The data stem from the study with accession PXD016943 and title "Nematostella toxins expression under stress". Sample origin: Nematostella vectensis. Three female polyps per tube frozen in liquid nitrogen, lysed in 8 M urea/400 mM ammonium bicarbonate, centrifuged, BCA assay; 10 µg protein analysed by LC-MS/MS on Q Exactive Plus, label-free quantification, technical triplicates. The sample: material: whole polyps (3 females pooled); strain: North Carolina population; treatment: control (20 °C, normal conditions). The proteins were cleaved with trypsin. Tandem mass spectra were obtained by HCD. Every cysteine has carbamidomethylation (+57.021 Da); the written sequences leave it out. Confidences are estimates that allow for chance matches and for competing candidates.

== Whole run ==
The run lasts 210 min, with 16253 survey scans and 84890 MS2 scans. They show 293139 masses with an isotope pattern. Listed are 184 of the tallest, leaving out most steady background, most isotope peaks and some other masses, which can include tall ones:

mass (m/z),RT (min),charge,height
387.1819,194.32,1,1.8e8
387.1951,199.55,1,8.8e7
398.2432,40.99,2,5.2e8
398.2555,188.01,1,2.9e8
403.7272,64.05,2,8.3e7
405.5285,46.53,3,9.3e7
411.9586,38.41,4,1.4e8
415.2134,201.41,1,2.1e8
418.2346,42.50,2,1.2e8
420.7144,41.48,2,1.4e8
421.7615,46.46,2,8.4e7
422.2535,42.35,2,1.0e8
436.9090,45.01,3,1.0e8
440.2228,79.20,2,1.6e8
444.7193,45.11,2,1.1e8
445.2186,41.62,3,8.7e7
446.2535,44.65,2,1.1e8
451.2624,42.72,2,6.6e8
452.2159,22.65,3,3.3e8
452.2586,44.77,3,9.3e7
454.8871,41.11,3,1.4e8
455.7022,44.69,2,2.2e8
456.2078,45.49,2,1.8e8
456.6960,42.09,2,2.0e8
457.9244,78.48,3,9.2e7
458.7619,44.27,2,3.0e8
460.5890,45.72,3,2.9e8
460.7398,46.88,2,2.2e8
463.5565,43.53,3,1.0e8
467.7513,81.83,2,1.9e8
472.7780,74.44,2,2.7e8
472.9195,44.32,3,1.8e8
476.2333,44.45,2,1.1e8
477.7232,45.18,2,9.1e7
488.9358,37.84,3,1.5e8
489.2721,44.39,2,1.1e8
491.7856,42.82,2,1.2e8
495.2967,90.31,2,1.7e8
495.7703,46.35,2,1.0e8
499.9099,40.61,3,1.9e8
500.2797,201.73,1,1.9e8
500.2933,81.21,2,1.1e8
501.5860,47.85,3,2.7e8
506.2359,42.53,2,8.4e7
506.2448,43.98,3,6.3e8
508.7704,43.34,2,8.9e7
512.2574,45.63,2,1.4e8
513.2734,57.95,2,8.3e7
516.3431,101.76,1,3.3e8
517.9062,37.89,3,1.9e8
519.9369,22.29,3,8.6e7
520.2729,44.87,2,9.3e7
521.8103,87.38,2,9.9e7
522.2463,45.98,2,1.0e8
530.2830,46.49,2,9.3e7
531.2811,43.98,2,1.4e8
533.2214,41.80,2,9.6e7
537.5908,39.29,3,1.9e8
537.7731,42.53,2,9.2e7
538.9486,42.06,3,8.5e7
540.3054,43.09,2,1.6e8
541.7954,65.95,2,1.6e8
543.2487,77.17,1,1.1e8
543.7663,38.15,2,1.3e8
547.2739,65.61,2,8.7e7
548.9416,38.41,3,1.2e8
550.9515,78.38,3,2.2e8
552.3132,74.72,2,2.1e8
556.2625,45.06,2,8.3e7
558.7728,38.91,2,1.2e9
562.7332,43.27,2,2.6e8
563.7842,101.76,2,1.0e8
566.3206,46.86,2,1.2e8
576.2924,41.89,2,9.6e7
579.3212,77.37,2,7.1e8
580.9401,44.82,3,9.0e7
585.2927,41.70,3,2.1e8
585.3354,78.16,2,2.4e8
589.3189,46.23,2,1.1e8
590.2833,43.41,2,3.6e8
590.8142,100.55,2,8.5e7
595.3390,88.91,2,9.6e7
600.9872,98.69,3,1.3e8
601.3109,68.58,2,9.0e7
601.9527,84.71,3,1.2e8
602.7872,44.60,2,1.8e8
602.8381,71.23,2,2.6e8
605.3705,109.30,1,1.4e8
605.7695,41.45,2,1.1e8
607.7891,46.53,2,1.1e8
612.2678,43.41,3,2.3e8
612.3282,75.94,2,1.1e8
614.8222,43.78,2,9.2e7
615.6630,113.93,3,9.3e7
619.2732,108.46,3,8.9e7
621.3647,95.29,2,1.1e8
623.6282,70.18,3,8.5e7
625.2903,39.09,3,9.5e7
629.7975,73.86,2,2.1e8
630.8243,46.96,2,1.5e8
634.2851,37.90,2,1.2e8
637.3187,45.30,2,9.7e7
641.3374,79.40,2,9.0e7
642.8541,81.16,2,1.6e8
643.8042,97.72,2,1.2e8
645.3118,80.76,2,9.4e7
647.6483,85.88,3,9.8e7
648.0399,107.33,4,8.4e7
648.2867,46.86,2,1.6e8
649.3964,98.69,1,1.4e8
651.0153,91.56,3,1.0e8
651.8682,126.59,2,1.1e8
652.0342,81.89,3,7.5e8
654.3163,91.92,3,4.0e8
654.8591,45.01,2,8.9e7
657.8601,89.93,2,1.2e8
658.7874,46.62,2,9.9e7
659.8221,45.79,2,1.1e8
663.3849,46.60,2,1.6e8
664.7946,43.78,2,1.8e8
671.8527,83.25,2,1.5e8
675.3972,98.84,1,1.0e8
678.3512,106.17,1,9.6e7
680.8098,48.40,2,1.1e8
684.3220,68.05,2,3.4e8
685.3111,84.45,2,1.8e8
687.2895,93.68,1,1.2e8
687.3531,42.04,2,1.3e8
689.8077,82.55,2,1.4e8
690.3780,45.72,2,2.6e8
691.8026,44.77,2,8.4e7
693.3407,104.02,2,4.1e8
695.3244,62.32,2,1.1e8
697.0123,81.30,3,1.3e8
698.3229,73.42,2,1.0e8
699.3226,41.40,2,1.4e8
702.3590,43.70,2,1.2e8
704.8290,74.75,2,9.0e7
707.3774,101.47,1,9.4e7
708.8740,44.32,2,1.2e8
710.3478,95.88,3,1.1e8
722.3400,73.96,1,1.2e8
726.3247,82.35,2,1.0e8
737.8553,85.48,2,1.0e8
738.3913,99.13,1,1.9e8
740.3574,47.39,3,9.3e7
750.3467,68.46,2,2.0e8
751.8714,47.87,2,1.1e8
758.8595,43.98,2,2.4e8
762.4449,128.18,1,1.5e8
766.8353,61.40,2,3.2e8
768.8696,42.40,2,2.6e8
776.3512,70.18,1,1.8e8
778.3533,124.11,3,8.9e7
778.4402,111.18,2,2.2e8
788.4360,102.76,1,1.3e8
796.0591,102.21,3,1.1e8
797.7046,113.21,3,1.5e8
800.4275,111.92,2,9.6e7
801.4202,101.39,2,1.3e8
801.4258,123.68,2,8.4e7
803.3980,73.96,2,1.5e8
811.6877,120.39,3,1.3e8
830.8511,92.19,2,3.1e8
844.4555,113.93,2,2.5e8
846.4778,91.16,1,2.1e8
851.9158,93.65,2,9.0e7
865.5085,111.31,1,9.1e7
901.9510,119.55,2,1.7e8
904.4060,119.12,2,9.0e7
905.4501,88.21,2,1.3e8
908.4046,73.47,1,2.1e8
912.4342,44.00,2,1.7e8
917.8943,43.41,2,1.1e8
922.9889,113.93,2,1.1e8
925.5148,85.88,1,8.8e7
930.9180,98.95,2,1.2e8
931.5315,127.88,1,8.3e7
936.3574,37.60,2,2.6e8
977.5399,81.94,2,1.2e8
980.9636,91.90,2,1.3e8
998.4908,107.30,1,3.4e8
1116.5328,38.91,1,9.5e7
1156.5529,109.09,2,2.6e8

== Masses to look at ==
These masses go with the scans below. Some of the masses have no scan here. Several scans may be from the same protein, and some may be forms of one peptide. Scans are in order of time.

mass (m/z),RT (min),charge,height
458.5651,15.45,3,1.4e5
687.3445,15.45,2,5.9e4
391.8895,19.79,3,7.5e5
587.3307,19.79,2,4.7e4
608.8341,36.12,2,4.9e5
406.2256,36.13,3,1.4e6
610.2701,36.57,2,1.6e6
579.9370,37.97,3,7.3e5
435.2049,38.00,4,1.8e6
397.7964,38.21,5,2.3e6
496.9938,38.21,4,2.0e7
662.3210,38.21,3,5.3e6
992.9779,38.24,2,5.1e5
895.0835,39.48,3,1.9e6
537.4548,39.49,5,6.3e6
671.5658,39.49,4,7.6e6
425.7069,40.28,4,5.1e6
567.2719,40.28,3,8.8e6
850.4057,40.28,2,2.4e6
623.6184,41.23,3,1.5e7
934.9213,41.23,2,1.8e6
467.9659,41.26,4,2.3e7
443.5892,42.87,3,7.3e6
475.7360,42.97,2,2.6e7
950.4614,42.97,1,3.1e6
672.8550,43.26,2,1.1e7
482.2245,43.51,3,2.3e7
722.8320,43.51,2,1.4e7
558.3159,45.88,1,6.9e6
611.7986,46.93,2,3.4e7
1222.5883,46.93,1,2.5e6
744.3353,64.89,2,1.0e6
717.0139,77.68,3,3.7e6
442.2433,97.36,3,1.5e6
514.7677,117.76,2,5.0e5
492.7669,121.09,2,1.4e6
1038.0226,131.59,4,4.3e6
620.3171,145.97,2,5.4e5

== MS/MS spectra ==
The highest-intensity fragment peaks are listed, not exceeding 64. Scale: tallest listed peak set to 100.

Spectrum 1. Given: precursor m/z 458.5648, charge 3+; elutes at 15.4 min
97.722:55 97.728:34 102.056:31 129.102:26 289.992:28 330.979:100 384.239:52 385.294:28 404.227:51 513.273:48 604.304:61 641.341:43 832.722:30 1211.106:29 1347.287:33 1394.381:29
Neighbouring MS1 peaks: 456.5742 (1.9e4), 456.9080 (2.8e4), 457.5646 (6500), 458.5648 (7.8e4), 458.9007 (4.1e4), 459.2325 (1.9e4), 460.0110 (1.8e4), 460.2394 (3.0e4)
Interpretation: RVQEQEAETQR, probable, 85%
Ions assigned:
imm(E)	102.056
b_3	384.239
y_3	404.227
b_4	513.273
y_5	604.304
b_5	641.341

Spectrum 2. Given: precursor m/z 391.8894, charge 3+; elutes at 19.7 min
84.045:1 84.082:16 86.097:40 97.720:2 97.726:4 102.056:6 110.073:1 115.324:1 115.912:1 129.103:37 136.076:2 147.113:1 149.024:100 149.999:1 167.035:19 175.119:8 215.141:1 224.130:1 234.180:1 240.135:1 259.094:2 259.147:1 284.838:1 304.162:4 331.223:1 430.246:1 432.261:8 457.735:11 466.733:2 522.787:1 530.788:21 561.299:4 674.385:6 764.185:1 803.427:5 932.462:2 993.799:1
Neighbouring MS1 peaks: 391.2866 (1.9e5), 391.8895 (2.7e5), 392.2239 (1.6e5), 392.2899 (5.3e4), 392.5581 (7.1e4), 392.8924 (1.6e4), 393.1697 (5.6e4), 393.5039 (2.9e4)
Interpretation: IKEELEKER, confident, 99%
Ions assigned:
imm(E-18)	84.045
imm(K-17)	84.082
imm(L/I)	86.097
imm(E)	102.056
y_1	175.119
y_2	304.162
y_3	432.261
y_7-18(2+)	457.735
y_7(2+)	466.733
y_8(2+)	530.788
y_4	561.299
y_5	674.385
y_6	803.427
y_7	932.462

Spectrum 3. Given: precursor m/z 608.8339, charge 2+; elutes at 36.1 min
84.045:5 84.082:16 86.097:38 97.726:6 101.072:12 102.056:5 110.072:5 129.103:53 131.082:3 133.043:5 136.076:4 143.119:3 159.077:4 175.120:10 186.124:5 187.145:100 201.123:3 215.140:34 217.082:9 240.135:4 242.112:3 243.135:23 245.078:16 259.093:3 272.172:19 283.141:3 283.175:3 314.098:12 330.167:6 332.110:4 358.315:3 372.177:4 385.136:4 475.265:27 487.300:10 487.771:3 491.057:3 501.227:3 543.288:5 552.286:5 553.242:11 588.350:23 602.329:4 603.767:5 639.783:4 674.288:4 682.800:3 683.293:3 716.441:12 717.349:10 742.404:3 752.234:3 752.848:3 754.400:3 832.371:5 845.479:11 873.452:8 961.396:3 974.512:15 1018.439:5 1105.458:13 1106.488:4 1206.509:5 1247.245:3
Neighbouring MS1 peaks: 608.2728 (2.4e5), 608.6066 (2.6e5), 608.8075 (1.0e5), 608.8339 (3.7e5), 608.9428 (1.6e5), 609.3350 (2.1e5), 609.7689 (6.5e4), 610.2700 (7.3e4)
Interpretation: LEEEKIATQR, confident, 99%
Ions assigned:
imm(E-18)	84.045
imm(K-17)	84.082
imm(L/I)	86.097
imm(Q)	101.072
imm(E)	102.056
y_1	175.120
a_2	215.140
b_2	243.135
b_3	372.177
y_4	475.265
y_8(2+)	487.771
b_4	501.227
y_9-18(2+)	543.288
y_9(2+)	552.286
y_5	588.350
y_6	716.441
b_6	742.404
y_7	845.479
y_8	974.512

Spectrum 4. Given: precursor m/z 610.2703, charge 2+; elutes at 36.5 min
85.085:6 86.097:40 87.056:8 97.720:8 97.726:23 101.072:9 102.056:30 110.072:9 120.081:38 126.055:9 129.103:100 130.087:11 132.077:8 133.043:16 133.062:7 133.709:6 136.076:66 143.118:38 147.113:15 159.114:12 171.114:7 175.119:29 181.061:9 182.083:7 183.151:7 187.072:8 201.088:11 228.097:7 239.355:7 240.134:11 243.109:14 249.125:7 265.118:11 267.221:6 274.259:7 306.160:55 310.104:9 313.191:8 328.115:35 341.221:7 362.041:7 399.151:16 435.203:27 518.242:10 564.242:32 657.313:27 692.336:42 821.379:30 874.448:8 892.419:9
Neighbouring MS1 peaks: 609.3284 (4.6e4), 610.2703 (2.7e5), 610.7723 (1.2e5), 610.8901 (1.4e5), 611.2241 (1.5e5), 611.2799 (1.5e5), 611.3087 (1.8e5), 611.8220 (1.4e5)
Interpretation: [-17.0265]-QSEAEKEEMR, confident, 99%
Ions assigned:
imm(Q)	101.072
imm(E)	102.056
y_1	175.119
b_2-18	181.061
y_2	306.160
b_3-18	310.104
b_3	328.115
b_4	399.151
y_3	435.203
y_4	564.242
y_5	692.336
y_6	821.379
y_7	892.419

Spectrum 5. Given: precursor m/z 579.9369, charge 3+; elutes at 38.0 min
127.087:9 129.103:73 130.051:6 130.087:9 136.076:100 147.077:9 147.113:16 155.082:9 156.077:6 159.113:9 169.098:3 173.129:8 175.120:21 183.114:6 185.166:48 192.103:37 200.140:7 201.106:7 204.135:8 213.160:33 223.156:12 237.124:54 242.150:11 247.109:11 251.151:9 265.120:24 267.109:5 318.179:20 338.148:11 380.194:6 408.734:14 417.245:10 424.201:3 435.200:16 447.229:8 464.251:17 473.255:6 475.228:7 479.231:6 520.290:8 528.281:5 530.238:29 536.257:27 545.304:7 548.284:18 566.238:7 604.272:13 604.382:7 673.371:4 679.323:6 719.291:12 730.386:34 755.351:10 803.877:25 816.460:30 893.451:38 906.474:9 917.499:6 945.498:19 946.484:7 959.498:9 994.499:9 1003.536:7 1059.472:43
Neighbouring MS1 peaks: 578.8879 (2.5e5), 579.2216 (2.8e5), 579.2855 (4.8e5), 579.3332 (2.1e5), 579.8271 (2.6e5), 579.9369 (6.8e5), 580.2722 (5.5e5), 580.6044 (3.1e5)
Interpretation: MPAEHIPDKDEQGDR, confident, 99%
Ions assigned:
y_1	175.120
a_2	201.106
y_7(2+)	424.201
y_4	475.228
y_9(2+)	530.238
y_14(3+)	536.257
b_5	566.238
y_5	604.272
b_6	679.323
y_6	719.291
y_13(2+)	755.351
y_14(2+)	803.877
y_9	1059.472

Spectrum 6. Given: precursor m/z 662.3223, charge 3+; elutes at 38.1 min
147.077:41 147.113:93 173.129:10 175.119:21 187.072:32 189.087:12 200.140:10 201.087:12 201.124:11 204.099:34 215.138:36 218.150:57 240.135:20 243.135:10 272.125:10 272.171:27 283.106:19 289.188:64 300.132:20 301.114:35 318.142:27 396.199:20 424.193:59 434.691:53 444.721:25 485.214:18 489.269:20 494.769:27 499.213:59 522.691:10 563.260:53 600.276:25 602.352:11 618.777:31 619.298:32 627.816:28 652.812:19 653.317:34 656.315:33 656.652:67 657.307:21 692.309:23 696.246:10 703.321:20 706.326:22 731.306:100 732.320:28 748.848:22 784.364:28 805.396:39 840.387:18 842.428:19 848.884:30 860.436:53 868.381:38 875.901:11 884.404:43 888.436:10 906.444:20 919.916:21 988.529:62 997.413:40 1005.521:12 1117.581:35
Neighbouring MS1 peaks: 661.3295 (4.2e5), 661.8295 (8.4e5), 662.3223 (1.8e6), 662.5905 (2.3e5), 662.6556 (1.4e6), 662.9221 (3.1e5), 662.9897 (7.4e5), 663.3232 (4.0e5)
Interpretation: ERENAMHEKEELAEAAK, confident, 98%
Ions assigned:
y_1	147.113
y_2-18	200.140
int(AE)	201.087
y_2-17	201.124
int(EL-28)	215.138
y_2	218.150
int(EL)	243.135
int(AEA)	272.125
y_3	289.188
b_7(2+)	434.691
y_5	489.269
y_9(2+)	494.769
b_8(2+)	499.213
b_9(2+)	563.260
b_5	600.276
y_6	602.352
b_10-18(2+)	618.777
y_11(2+)	627.816
p-18(3+)	656.315
p-17(3+)	656.652
b_11(2+)	692.309
a_6	703.321
b_6	731.306
b_12(2+)	748.848
b_13(2+)	784.364
y_8-18	842.428
b_14(2+)	848.884
y_8	860.436
b_7	868.381
b_15-17(2+)	875.901
b_15(2+)	884.404
b_16(2+)	919.916
y_9	988.529
b_8	997.413
y_10	1117.581

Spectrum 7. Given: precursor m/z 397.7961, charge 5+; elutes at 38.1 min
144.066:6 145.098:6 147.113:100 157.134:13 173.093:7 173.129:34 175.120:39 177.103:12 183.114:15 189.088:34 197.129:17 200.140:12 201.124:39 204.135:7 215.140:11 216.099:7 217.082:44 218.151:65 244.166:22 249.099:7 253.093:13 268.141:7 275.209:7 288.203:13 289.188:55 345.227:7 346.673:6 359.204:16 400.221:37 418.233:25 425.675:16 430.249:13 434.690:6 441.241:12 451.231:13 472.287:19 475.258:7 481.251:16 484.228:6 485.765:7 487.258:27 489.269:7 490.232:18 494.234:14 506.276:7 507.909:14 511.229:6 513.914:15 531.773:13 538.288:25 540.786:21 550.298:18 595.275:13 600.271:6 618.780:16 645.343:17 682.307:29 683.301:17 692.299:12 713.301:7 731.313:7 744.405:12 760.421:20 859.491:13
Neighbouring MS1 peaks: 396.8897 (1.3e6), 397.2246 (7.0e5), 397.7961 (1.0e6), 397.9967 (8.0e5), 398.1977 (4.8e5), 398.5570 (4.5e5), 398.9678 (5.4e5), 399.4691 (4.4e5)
The same neutral mass as scan 6, in a different charge state and at about the same time. The peaks in common include scan 6's b_5, b_6, b_7(2+), b_11(2+), y_1, y_2, y_3 and y_5.
Interpretation: ERENAMHEKEELAEAAK, confident, 98%
Ions assigned:
y_3(2+)	145.098
y_1	147.113
y_2-18	200.140
y_2-17	201.124
y_2	218.151
b_2-18	268.141
y_3	289.188
y_4-18	400.221
y_4	418.233
b_7(2+)	434.690
y_9-18(2+)	485.765
y_5	489.269
b_4-18	511.229
b_5	600.271
b_10-18(2+)	618.780
b_11-18(2+)	683.301
b_11(2+)	692.299
b_6-18	713.301
b_6	731.313

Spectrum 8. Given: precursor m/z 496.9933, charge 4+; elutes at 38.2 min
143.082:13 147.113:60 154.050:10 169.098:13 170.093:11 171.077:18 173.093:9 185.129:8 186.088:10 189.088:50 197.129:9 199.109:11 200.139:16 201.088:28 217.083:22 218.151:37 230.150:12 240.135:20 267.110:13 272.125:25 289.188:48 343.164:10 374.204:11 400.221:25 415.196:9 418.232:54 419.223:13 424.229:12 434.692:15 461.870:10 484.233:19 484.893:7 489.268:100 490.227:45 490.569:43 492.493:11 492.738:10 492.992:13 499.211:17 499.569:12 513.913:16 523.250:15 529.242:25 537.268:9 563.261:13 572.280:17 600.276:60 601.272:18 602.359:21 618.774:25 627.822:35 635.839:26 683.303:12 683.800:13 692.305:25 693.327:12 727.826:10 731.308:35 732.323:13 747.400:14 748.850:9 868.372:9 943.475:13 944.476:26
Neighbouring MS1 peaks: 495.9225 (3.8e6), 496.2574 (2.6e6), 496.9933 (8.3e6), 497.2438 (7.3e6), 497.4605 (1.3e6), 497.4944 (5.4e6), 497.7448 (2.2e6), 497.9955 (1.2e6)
Same neutral mass as scan 7, at another charge and at about the same time. The peaks in common include that scan's b_6, b_7(2+), b_11(2+), y_1, y_2, y_3, y_4 and y_5.
Interpretation: ERENAMHEKEELAEAAK, confident, 99%
Ions assigned:
int(AA)	143.082
y_1	147.113
int(AE-28)	173.093
int(LA)	185.129
int(NA)	186.088
y_2-18	200.139
int(AE)	201.088
y_2	218.151
int(HE)	267.110
int(AEA)	272.125
y_3	289.188
int(AEAA)	343.164
y_4-18	400.221
b_3	415.196
y_4	418.232
b_7(2+)	434.692
b_11(3+)	461.870
y_5	489.268
p-18(4+)	492.493
p-17(4+)	492.738
p-17(4+) iso1	492.992
b_8(2+)	499.211
b_12(3+)	499.569
b_13(3+)	523.250
b_4	529.242
b_9(2+)	563.261
a_5	572.280
b_5	600.276
y_6	602.359
b_10-18(2+)	618.774
y_11(2+)	627.822
b_11-18(2+)	683.303
b_11-17(2+)	683.800
b_11(2+)	692.305
b_6	731.308
b_12(2+)	748.850
b_7	868.372

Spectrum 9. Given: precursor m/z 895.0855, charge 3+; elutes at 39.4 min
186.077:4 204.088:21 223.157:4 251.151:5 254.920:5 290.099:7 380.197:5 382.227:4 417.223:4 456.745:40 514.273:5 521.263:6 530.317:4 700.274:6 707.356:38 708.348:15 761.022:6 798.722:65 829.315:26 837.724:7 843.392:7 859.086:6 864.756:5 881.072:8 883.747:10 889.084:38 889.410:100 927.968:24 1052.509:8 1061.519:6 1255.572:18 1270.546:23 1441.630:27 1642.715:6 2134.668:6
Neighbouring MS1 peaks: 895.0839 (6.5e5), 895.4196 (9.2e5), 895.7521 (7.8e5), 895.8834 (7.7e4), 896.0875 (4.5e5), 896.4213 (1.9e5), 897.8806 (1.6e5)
Interpretation: SSDLCHEGIVGDRSEENRQPQNR, probable, 90%
Ions assigned:
b_3	290.099
y_3	417.223
y_7(2+)	456.745
y_4	514.273
y_8(2+)	521.263
b_6	700.274
y_11(2+)	707.356
y_20(3+)	798.722
b_7	829.315
p-18(3+)	889.084
p-17(3+)	889.410
y_16(2+)	927.968
y_18-17(2+)	1052.509
b_12	1270.546
b_15	1642.715

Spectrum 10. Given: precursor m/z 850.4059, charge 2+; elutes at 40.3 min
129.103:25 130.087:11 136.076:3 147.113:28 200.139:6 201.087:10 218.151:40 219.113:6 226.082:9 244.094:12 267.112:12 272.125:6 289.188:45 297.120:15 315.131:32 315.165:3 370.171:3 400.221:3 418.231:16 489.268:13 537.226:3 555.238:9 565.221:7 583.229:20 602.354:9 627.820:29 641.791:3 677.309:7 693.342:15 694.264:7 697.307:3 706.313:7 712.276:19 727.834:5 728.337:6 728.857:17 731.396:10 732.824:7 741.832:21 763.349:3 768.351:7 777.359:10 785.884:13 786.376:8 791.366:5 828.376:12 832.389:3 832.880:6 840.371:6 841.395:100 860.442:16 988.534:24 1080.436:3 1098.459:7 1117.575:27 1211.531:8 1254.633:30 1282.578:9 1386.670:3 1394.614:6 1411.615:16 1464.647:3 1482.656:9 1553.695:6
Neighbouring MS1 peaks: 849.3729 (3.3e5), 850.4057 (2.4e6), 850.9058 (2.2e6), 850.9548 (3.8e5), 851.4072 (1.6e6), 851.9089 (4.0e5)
Relative to scan 8, this peptide measures about 285.15 Da lighter. The peaks in common include scan 8's y_1, y_2, y_3, y_4, y_5, y_6 and y_11(2+). Shifted by that mass: scan 8's b_4 to 244.094 (b_2 here), b_5 to 315.131 (b_3 here), b_7 to 583.229 (b_5 here).
Interpretation: ENAMHEKEELAEAAK, confident, 99%
Ions assigned:
y_1-18	129.103
y_1-17	130.087
y_1	147.113
y_2-18	200.139
int(AE)	201.087
y_2	218.151
b_2-18	226.082
b_2	244.094
int(HE)	267.112
int(AEA)	272.125
y_3	289.188
b_3-18	297.120
b_3	315.131
y_4-18	400.221
y_4	418.231
y_5	489.268
a_5	555.238
b_5-18	565.221
b_5	583.229
y_6	602.354
y_11(2+)	627.820
b_11(2+)	641.791
y_12(2+)	693.342
b_6-18	694.264
b_12-18(2+)	697.307
b_12(2+)	706.313
b_6	712.276
y_13(2+)	728.857
y_7	731.396
b_13-18(2+)	732.824
b_13(2+)	741.832
b_14-18(2+)	768.351
b_14(2+)	777.359
y_14(2+)	785.884
b_7	840.371
p-18(2+)	841.395
y_8	860.442
y_9	988.534
b_9-18	1080.436
b_9	1098.459
y_10	1117.575
b_10	1211.531
y_11	1254.633
b_11	1282.578
b_12	1411.615
b_13-18	1464.647
b_13	1482.656
b_14	1553.695

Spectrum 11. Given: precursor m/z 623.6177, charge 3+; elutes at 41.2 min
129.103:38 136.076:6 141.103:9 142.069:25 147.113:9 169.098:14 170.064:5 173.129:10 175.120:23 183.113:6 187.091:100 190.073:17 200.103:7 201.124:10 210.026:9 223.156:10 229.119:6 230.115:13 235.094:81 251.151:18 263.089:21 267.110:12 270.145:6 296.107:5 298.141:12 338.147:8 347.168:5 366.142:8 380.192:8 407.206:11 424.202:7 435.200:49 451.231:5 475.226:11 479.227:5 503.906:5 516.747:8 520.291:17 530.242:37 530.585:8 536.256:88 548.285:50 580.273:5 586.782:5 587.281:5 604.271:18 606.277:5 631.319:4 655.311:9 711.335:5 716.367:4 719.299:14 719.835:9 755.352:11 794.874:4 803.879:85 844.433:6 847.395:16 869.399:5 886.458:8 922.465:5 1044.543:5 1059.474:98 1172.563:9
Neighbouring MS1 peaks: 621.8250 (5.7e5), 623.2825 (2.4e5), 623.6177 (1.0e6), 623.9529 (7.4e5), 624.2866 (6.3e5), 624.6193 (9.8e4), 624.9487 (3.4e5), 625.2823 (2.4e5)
Relative to scan 5, this peptide measures about 131.04 Da heavier. Shared peaks include scan 5's y_5, y_6, y_7(2+), y_9, y_9(2+), y_13(2+), y_14(2+) and y_14(3+).
Interpretation: MMPAEHIPDKDEQGDR, confident, 99%
Ions assigned:
int(PA-28)	141.103
int(PA)	169.098
y_1	175.120
int(HI-28)	223.156
a_2	235.094
int(HI)	251.151
b_2	263.089
int(EH)	267.110
int(PAE)	298.141
int(AEH)	338.147
y_3	347.168
int(EHI)	380.192
y_7(2+)	424.202
int(PAEH)	435.200
int(AEHI)	451.231
y_4	475.226
y_13(3+)	503.906
y_9(2+)	530.242
y_14(3+)	536.256
int(PAEHI)	548.285
y_10(2+)	586.782
y_10(2+) iso1	587.281
y_5	604.271
y_11(2+)	655.311
y_6	719.299
y_12(2+)	719.835
y_13(2+)	755.352
y_14-18(2+)	794.874
y_14(2+)	803.879
y_7	847.395
y_15(2+)	869.399
y_9	1059.474
y_10	1172.563

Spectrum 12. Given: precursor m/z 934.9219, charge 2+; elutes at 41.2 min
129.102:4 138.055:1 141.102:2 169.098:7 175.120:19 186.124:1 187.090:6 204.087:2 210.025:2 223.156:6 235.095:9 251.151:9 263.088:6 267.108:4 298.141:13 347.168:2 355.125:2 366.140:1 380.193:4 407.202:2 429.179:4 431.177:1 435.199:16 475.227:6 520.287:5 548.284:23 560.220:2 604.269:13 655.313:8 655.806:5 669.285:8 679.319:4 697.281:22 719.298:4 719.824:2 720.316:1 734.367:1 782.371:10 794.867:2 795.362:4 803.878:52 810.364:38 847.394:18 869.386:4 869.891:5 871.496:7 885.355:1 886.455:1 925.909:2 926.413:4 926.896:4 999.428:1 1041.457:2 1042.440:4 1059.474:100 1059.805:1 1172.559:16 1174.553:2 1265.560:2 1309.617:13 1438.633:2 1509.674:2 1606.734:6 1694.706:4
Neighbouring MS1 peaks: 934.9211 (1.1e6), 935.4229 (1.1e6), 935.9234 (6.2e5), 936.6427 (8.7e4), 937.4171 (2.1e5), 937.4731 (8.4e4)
The same neutral mass as scan 11, in a different charge state and at about the same time. The peaks in common include scan 11's y_6, y_7, y_9, y_10, y_11(2+), y_12(2+), y_14(2+) and y_15(2+).
Interpretation: MMPAEHIPDKDEQGDR, confident, 99%
Ions assigned:
int(PA-28)	141.102
int(PA)	169.098
y_1	175.120
int(HI-28)	223.156
a_2	235.095
int(HI)	251.151
b_2	263.088
int(EH)	267.108
int(PAE)	298.141
y_3	347.168
int(EHI)	380.193
int(MPAE)	429.179
b_4	431.177
int(PAEH)	435.199
y_4	475.227
int(PAEHI)	548.284
b_5	560.220
y_5	604.269
y_11(2+)	655.313
a_6	669.285
b_6	697.281
y_6	719.298
y_12(2+)	719.824
a_7	782.371
y_14-18(2+)	794.867
y_14-17(2+)	795.362
y_14(2+)	803.878
b_7	810.364
y_7	847.394
y_15(2+)	869.386
y_15(2+) iso1	869.891
p-18(2+)	925.909
p-17(2+)	926.413
y_9-18	1041.457
y_9-17	1042.440
y_9	1059.474
y_10	1172.559
b_11	1265.560
y_11	1309.617
y_12	1438.633
y_13	1509.674
y_14	1606.734
b_15	1694.706

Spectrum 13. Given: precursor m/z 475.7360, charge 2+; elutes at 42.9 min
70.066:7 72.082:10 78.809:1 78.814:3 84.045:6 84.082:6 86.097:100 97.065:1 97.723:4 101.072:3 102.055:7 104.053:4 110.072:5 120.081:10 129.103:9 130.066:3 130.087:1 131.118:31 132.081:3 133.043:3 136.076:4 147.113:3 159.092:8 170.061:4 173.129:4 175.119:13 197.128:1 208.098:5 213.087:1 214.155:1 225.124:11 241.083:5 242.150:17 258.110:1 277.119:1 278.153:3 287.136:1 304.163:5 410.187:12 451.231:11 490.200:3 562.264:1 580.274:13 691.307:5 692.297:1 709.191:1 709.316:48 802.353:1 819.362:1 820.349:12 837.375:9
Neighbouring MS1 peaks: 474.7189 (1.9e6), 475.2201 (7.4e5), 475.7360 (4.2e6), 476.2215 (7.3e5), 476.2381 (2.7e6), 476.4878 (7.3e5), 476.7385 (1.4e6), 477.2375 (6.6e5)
Interpretation: LQEEFER, confident, 99%
Ions assigned:
imm(E-18)	84.045
imm(L/I)	86.097
imm(Q)	101.072
imm(E)	102.055
imm(F)	120.081
y_1	175.119
a_2	214.155
b_2-17	225.124
b_2	242.150
int(QE)	258.110
int(EF)	277.119
y_2-17	287.136
y_2	304.163
y_6-18(2+)	410.187
y_3	451.231
y_4-18	562.264
y_4	580.274
y_5-18	691.307
y_5	709.316
y_6-18	819.362
y_6-17	820.349
y_6	837.375

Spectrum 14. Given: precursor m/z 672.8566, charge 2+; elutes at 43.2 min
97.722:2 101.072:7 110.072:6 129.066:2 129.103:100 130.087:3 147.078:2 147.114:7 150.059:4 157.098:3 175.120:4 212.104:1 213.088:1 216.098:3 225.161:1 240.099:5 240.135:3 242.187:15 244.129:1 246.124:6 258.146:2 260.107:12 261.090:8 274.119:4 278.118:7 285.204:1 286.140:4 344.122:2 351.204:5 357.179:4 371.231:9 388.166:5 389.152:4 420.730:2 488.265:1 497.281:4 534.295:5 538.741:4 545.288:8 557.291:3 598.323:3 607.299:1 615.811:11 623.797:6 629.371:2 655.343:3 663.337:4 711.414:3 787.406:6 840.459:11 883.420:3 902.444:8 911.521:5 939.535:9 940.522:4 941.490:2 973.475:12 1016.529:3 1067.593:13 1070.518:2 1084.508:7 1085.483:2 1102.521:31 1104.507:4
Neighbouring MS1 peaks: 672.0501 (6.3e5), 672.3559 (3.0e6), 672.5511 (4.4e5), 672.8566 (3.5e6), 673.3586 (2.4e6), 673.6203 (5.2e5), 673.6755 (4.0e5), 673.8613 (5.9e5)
Interpretation: RKPDTIEVQQM, confident, 99%
Ions assigned:
imm(Q)	101.072
y_1	150.059
y_2-18	260.107
y_2-17	261.090
y_2	278.118
b_2	285.204
y_3-18	388.166
y_3-17	389.152
b_7(2+)	420.730
b_4	497.281
b_9(2+)	534.295
b_5	598.323
b_6	711.414
b_7	840.459
b_8	939.535
b_9	1067.593

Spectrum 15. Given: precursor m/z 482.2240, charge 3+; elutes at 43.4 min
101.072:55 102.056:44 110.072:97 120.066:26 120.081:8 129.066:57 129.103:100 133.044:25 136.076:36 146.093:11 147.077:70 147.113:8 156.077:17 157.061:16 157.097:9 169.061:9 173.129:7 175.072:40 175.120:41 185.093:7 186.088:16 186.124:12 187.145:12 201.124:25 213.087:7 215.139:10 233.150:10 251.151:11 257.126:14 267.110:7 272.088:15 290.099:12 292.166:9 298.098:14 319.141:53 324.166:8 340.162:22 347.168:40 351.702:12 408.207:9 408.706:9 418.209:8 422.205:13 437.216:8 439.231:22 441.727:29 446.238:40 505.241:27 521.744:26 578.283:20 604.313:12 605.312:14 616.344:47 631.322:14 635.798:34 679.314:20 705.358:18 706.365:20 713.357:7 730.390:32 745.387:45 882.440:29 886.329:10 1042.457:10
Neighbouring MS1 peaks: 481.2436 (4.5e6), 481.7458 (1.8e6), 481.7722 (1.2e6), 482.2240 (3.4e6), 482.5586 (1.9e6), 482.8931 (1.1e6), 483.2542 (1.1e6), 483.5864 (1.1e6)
Interpretation: SSDLCHEGIVGDR, confident, 99%
Ions assigned:
imm(E)	102.056
imm(H)	110.072
int(VG-28)	129.103
imm(C(cam))	133.044
a_2	147.077
b_2-18	157.061
int(VG)	157.097
b_2	175.072
y_1	175.120
int(HE)	267.110
b_3-18	272.088
b_3	290.099
int(CH)	298.098
y_3	347.168
int(HEGI)	437.216
y_8(2+)	441.727
y_4	446.238
y_9(2+)	521.744
y_10(2+)	578.283
y_6	616.344
y_11(2+)	635.798
y_12(2+)	679.314
y_7	745.387
y_8	882.440
b_8	886.329

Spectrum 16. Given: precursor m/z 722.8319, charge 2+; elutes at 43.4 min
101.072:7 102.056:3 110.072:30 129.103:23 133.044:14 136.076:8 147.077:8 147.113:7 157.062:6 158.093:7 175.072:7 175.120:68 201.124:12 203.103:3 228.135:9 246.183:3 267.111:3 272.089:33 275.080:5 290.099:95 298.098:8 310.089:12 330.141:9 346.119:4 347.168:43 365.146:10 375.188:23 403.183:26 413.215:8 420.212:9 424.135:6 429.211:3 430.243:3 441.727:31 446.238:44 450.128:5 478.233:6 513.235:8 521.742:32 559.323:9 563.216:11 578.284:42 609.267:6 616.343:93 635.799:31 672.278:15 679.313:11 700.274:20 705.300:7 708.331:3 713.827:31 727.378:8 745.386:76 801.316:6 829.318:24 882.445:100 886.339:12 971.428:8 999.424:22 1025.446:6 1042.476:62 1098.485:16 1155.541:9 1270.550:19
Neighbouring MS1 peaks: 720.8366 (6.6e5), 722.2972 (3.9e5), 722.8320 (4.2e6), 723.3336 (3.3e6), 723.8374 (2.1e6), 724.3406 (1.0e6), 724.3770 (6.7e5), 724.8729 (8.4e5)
The same neutral mass as scan 15, in a different charge state and at about the same time. The peaks in common include scan 15's y_6, y_7, y_8, y_8(2+), y_9(2+), y_10(2+), y_11(2+) and y_12(2+).
Interpretation: SSDLCHEGIVGDR, confident, 99%
Ions assigned:
imm(E)	102.056
imm(H)	110.072
imm(C(cam))	133.044
a_2	147.077
b_2-18	157.062
y_1-17	158.093
b_2	175.072
y_1	175.120
int(HE)	267.111
b_3-18	272.089
b_3	290.099
int(CH)	298.098
y_3-17	330.141
y_3	347.168
a_4	375.188
b_4	403.183
y_4-17	429.211
y_8(2+)	441.727
y_4	446.238
y_9(2+)	521.742
y_5	559.323
b_5	563.216
y_10(2+)	578.284
y_6	616.343
y_11(2+)	635.799
a_6	672.278
y_12(2+)	679.313
b_6	700.274
p-18(2+)	713.827
y_7-18	727.378
y_7	745.386
b_7	829.318
y_8	882.445
b_8	886.339
a_9	971.428
b_9	999.424
y_9-17	1025.446
y_9	1042.476
b_10	1098.485
b_12	1270.550

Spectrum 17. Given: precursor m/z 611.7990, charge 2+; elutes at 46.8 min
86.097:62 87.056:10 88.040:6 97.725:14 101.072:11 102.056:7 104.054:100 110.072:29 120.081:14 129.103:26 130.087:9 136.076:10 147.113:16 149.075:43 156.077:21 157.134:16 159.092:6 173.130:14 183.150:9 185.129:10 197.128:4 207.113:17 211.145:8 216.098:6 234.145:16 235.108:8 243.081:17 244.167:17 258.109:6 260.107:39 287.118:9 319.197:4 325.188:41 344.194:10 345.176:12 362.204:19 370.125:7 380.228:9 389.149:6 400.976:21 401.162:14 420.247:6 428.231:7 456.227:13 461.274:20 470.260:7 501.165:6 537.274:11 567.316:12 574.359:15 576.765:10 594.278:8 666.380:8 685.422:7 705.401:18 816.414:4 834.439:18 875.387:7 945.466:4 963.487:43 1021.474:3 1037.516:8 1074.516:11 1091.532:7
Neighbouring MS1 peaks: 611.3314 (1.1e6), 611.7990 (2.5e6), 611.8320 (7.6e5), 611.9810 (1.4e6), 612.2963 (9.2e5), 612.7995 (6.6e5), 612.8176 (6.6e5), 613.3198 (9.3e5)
Interpretation: MQEEMLVQSK, confident, 99%
Ions assigned:
imm(L/I)	86.097
imm(Q)	101.072
imm(E)	102.056
imm(M)	104.054
y_1-18	129.103
y_1-17	130.087
y_1	147.113
int(QS)	216.098
y_2	234.145
b_2-17	243.081
int(QE)	258.109
b_2	260.107
y_3-18	344.194
y_3-17	345.176
y_3	362.204
b_3	389.149
y_4	461.274
b_4-17	501.165
y_9-18(2+)	537.274
y_5	574.359
y_6	705.401
y_7	834.439
y_8-18	945.466
y_8	963.487
y_9-17	1074.516
y_9	1091.532

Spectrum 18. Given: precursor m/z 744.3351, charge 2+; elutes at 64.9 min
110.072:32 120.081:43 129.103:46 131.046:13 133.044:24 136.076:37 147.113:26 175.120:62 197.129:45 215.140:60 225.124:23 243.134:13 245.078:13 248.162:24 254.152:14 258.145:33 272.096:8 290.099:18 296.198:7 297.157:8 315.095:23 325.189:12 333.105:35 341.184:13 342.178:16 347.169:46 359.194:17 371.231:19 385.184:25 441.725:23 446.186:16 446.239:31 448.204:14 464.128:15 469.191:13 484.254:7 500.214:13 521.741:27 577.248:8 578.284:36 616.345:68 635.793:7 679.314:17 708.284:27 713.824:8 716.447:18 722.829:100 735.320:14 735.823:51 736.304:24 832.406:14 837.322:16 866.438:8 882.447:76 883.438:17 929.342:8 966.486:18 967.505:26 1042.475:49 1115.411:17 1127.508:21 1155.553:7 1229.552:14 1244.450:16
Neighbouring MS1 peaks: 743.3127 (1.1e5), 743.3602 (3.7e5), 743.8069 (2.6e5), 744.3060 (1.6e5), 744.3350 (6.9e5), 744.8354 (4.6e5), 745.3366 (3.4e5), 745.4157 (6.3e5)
Against scan 15, the neutral mass is about 43.01 Da heavier. The peaks in common include that scan's y_4, y_6, y_8, y_8(2+), y_9(2+), y_10(2+), y_11(2+) and y_12(2+). Shifted by that mass: scan 15's b_3 to 333.105, b_8 to 929.342.
Interpretation: [+43.0058]-SSDLCHEGIVGDR, probable, 85%
Ions assigned:
imm(H)	110.072
b_1	131.046
imm(C(cam))	133.044
y_1	175.120
b_3-18	315.095
b_3	333.105
y_3	347.169
y_8(2+)	441.725
b_4	446.186
y_4	446.239
y_9(2+)	521.741
y_10(2+)	578.284
y_6	616.345
y_11(2+)	635.793
y_12(2+)	679.314
p-18(2+)	735.320
p-17(2+)	735.823
y_8	882.447
b_8	929.342
y_9	1042.475
y_10	1155.553

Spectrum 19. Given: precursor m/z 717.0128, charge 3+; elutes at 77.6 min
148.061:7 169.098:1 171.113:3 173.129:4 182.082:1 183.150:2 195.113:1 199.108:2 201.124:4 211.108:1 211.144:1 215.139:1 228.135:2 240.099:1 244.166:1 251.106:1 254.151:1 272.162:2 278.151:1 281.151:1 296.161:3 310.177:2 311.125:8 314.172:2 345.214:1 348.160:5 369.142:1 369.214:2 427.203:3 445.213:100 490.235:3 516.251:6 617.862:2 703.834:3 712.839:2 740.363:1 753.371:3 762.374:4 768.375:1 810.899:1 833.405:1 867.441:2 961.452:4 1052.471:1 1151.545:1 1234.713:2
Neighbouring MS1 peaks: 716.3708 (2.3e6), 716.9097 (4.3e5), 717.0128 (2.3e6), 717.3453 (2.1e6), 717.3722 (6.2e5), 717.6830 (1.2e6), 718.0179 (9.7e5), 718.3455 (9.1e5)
Interpretation: VQEQEAETQRLQEEFER, possible, 60%
Ions assigned:
b_2-17	211.108
b_2	228.135
y_12(2+)	768.375
y_15(2+)	961.452

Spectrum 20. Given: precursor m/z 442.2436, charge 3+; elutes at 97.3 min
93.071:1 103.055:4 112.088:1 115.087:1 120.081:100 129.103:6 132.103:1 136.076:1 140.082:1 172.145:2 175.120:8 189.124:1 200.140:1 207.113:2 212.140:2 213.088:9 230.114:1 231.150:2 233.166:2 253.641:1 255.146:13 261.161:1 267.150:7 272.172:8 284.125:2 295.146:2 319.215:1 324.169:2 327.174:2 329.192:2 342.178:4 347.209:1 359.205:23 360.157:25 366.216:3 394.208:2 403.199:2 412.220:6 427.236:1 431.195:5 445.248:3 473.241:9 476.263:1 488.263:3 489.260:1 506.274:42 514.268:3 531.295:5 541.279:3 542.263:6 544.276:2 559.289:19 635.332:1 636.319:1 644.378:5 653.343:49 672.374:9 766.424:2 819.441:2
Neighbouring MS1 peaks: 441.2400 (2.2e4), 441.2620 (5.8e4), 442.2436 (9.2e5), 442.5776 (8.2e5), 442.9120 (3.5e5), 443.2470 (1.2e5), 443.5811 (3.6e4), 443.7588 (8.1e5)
Interpretation: KAPDFIFFSPR, confident, 99%
Ions assigned:
imm(R-17)	112.088
imm(F)	120.081
a_2	172.145
y_1	175.120
b_2	200.140
int(PD)	213.088
int(FI-28)	233.166
y_4(2+)	253.641
y_2-17	255.146
int(FI)	261.161
int(FF-28)	267.150
y_2	272.172
int(APD)	284.125
int(FF)	295.146
y_5(2+)	327.174
y_3-17	342.178
y_3	359.205
int(PDF)	360.157
b_4-18	394.208
b_4	412.220
int(APDF)	431.195
int(PDFI)	473.241
y_4-18	488.263
y_4	506.274
a_5	531.295
b_5-18	541.279
b_5-17	542.263
b_5	559.289
y_5-18	635.332
y_5-17	636.319
a_6	644.378
y_5	653.343
b_6	672.374
y_6	766.424
b_7	819.441

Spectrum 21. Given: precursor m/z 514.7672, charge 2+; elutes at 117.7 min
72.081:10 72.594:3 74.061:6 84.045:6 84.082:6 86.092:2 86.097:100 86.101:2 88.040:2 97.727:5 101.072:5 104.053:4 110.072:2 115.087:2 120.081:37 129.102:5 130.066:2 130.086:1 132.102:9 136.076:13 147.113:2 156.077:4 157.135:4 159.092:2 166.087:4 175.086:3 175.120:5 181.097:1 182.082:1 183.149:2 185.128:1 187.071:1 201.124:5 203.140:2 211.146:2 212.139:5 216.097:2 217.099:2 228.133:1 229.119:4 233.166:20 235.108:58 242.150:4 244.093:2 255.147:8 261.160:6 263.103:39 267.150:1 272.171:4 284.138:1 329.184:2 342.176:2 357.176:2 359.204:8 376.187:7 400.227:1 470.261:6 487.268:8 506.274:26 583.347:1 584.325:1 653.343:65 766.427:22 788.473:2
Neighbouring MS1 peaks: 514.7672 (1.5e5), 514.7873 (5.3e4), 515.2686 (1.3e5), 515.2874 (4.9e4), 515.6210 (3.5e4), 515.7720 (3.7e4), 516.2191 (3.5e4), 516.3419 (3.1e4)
Against scan 20, the neutral mass is about 296.19 Da lighter. The peaks in common include that scan's y_1, y_2, y_3, y_4, y_5 and y_6. Shifted by that mass: scan 20's b_5 to 263.103 (b_2 here), b_6 to 376.187 (b_3 here).
Interpretation: DFIFFSPR, confident, 99%
Ions assigned:
imm(L/I)	86.097
a_1	88.040
imm(F)	120.081
y_1	175.120
int(FI-28)	233.166
a_2	235.108
y_2-17	255.147
int(FI)	261.160
b_2	263.103
y_2	272.171
y_3-17	342.176
y_3	359.204
b_3	376.187
y_4	506.274
y_5	653.343
y_6	766.427

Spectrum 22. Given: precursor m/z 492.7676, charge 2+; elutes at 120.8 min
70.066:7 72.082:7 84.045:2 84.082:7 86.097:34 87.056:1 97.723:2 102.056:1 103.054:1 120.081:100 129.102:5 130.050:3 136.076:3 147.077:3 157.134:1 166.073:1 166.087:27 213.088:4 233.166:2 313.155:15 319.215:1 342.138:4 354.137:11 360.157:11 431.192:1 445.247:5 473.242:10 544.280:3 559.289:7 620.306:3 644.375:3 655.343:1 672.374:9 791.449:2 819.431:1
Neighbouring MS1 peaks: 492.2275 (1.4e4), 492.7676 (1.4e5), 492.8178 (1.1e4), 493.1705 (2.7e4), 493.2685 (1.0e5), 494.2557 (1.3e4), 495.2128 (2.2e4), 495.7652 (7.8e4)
Compared with scan 20, this peptide measures about 340.19 Da lighter. Recurring here: scan 20's b_5 and b_6. Shifted by that mass: that scan's y_4 to 166.087 (y_1 here), y_5 to 313.155 (y_2 here).
Interpretation: KAPDFIFF, possible, 55%
Ions assigned:
imm(P)	70.066
imm(K-17)	84.082
imm(L/I)	86.097
imm(F)	120.081
y_1	166.087
int(PD)	213.088
y_2	313.155
int(PDF)	360.157
int(APDF)	431.192
int(PDFI)	473.242
b_5	559.289
int(PDFIF)	620.306
a_6	644.375
b_6-17	655.343
b_6	672.374

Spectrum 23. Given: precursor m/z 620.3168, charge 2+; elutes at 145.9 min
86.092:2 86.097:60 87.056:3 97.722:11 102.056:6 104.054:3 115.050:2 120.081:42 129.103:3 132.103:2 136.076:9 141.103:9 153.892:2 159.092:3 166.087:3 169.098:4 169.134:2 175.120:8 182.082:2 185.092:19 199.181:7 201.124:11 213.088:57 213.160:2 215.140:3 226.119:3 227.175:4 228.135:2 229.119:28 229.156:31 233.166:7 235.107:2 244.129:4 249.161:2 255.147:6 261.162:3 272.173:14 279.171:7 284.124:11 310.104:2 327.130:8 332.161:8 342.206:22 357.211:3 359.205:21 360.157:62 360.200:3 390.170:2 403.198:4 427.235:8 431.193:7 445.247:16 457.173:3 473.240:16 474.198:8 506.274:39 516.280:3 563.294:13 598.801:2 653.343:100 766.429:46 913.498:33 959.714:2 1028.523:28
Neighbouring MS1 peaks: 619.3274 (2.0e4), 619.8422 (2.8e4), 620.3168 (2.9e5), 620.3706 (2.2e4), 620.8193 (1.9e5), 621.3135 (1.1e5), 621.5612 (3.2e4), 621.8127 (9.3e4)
Compared with scan 20, this peptide measures about 85.09 Da lighter. The peaks in common include scan 20's y_1, y_2, y_3, y_4, y_5 and y_6. Moved by the same mass: that scan's b_2 to 115.050 (b_1 here), b_4 to 327.130 (b_3 here), b_5 to 474.198 (b_4 here).
Interpretation: [+43.0058]-APDFIFFSPR, probable, 85%
Ions assigned:
imm(L/I)	86.097
a_1	87.056
b_1	115.050
imm(F)	120.081
y_1	175.120
int(SP)	185.092
int(PD)	213.088
int(FI-28)	233.166
int(FS)	235.107
y_2-17	255.147
int(FI)	261.162
y_2	272.173
b_3	327.130
int(FSP)	332.161
y_3	359.205
int(PDF)	360.157
int(PDFI)	473.240
b_4	474.198
y_4	506.274
y_9(2+)	563.294
y_5	653.343
y_6	766.429
y_7	913.498
y_8	1028.523

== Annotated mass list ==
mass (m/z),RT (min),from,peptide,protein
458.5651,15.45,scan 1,RVQEQEAETQR,FERM domain-containing protein (A7SXF9)
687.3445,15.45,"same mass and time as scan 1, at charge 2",RVQEQEAETQR,FERM domain-containing protein (A7SXF9)
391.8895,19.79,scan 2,IKEELEKER,FERM domain-containing protein (A7SXF9)
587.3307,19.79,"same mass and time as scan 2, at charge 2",IKEELEKER,FERM domain-containing protein (A7SXF9)
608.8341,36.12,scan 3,LEEEKIATQR,FERM domain-containing protein (A7SXF9)
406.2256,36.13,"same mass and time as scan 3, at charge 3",LEEEKIATQR,FERM domain-containing protein (A7SXF9)
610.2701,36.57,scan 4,[-17.0265]-QSEAEKEEMR,FERM domain-containing protein (A7SXF9)
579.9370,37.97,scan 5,MPAEHIPDKDEQGDR,FERM domain-containing protein (A7SXF9)
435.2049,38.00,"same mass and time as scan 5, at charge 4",MPAEHIPDKDEQGDR,FERM domain-containing protein (A7SXF9)
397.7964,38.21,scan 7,ERENAMHEKEELAEAAK,FERM domain-containing protein (A7SXF9)
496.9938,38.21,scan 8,ERENAMHEKEELAEAAK,FERM domain-containing protein (A7SXF9)
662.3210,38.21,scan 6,ERENAMHEKEELAEAAK,FERM domain-containing protein (A7SXF9)
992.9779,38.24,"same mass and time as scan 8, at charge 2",ERENAMHEKEELAEAAK,FERM domain-containing protein (A7SXF9)
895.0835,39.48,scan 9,SSDLCHEGIVGDRSEENRQPQNR,FERM domain-containing protein (A7SXF9)
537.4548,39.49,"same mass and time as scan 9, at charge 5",SSDLCHEGIVGDRSEENRQPQNR,FERM domain-containing protein (A7SXF9)
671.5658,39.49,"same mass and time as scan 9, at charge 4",SSDLCHEGIVGDRSEENRQPQNR,FERM domain-containing protein (A7SXF9)
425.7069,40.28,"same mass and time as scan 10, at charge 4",ENAMHEKEELAEAAK,FERM domain-containing protein (A7SXF9)
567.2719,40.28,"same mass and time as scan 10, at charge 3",ENAMHEKEELAEAAK,FERM domain-containing protein (A7SXF9)
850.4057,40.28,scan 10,ENAMHEKEELAEAAK,FERM domain-containing protein (A7SXF9)
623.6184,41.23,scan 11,MMPAEHIPDKDEQGDR,FERM domain-containing protein (A7SXF9)
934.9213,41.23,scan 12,MMPAEHIPDKDEQGDR,FERM domain-containing protein (A7SXF9)
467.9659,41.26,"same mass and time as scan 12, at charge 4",MMPAEHIPDKDEQGDR,FERM domain-containing protein (A7SXF9)
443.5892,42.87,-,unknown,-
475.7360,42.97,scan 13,LQEEFER,FERM domain-containing protein (A7SXF9)
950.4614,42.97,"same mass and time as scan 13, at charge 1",LQEEFER,FERM domain-containing protein (A7SXF9)
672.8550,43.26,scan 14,RKPDTIEVQQM,FERM domain-containing protein (A7SXF9)
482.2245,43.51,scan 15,SSDLCHEGIVGDR,FERM domain-containing protein (A7SXF9)
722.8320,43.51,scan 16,SSDLCHEGIVGDR,FERM domain-containing protein (A7SXF9)
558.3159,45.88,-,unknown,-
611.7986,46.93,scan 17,MQEEMLVQSK,FERM domain-containing protein (A7SXF9)
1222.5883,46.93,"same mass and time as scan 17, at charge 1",MQEEMLVQSK,FERM domain-containing protein (A7SXF9)
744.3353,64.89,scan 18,[+43.0058]-SSDLCHEGIVGDR,FERM domain-containing protein (A7SXF9)
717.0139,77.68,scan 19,VQEQEAETQRLQEEFER (uncertain),"FERM domain-containing protein (A7SXF9), if the peptide is right"
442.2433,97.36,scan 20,KAPDFIFFSPR,FERM domain-containing protein (A7SXF9)
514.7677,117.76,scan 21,DFIFFSPR,FERM domain-containing protein (A7SXF9)
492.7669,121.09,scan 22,KAPDFIFF (uncertain),"FERM domain-containing protein (A7SXF9), if the peptide is right"
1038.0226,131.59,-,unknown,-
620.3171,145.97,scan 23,[+43.0058]-APDFIFFSPR,FERM domain-containing protein (A7SXF9)

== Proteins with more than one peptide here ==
- Scans 1, 2, 3, 4, 5, 6, 7, 8, 9, 10, 11, 12, 13, 14, 15, 16, 17, 18, 20, 21 and 23: 16 peptides of FERM domain-containing protein (NEMVEDRAFT_v1g247943, A7SXF9). These scans cover residues 265-275, 297-307, 348-357, 366-374, 387-404, 408-424, 440-449 and 474-522 of its 581 residues. Scans 19 and 22 may belong here too.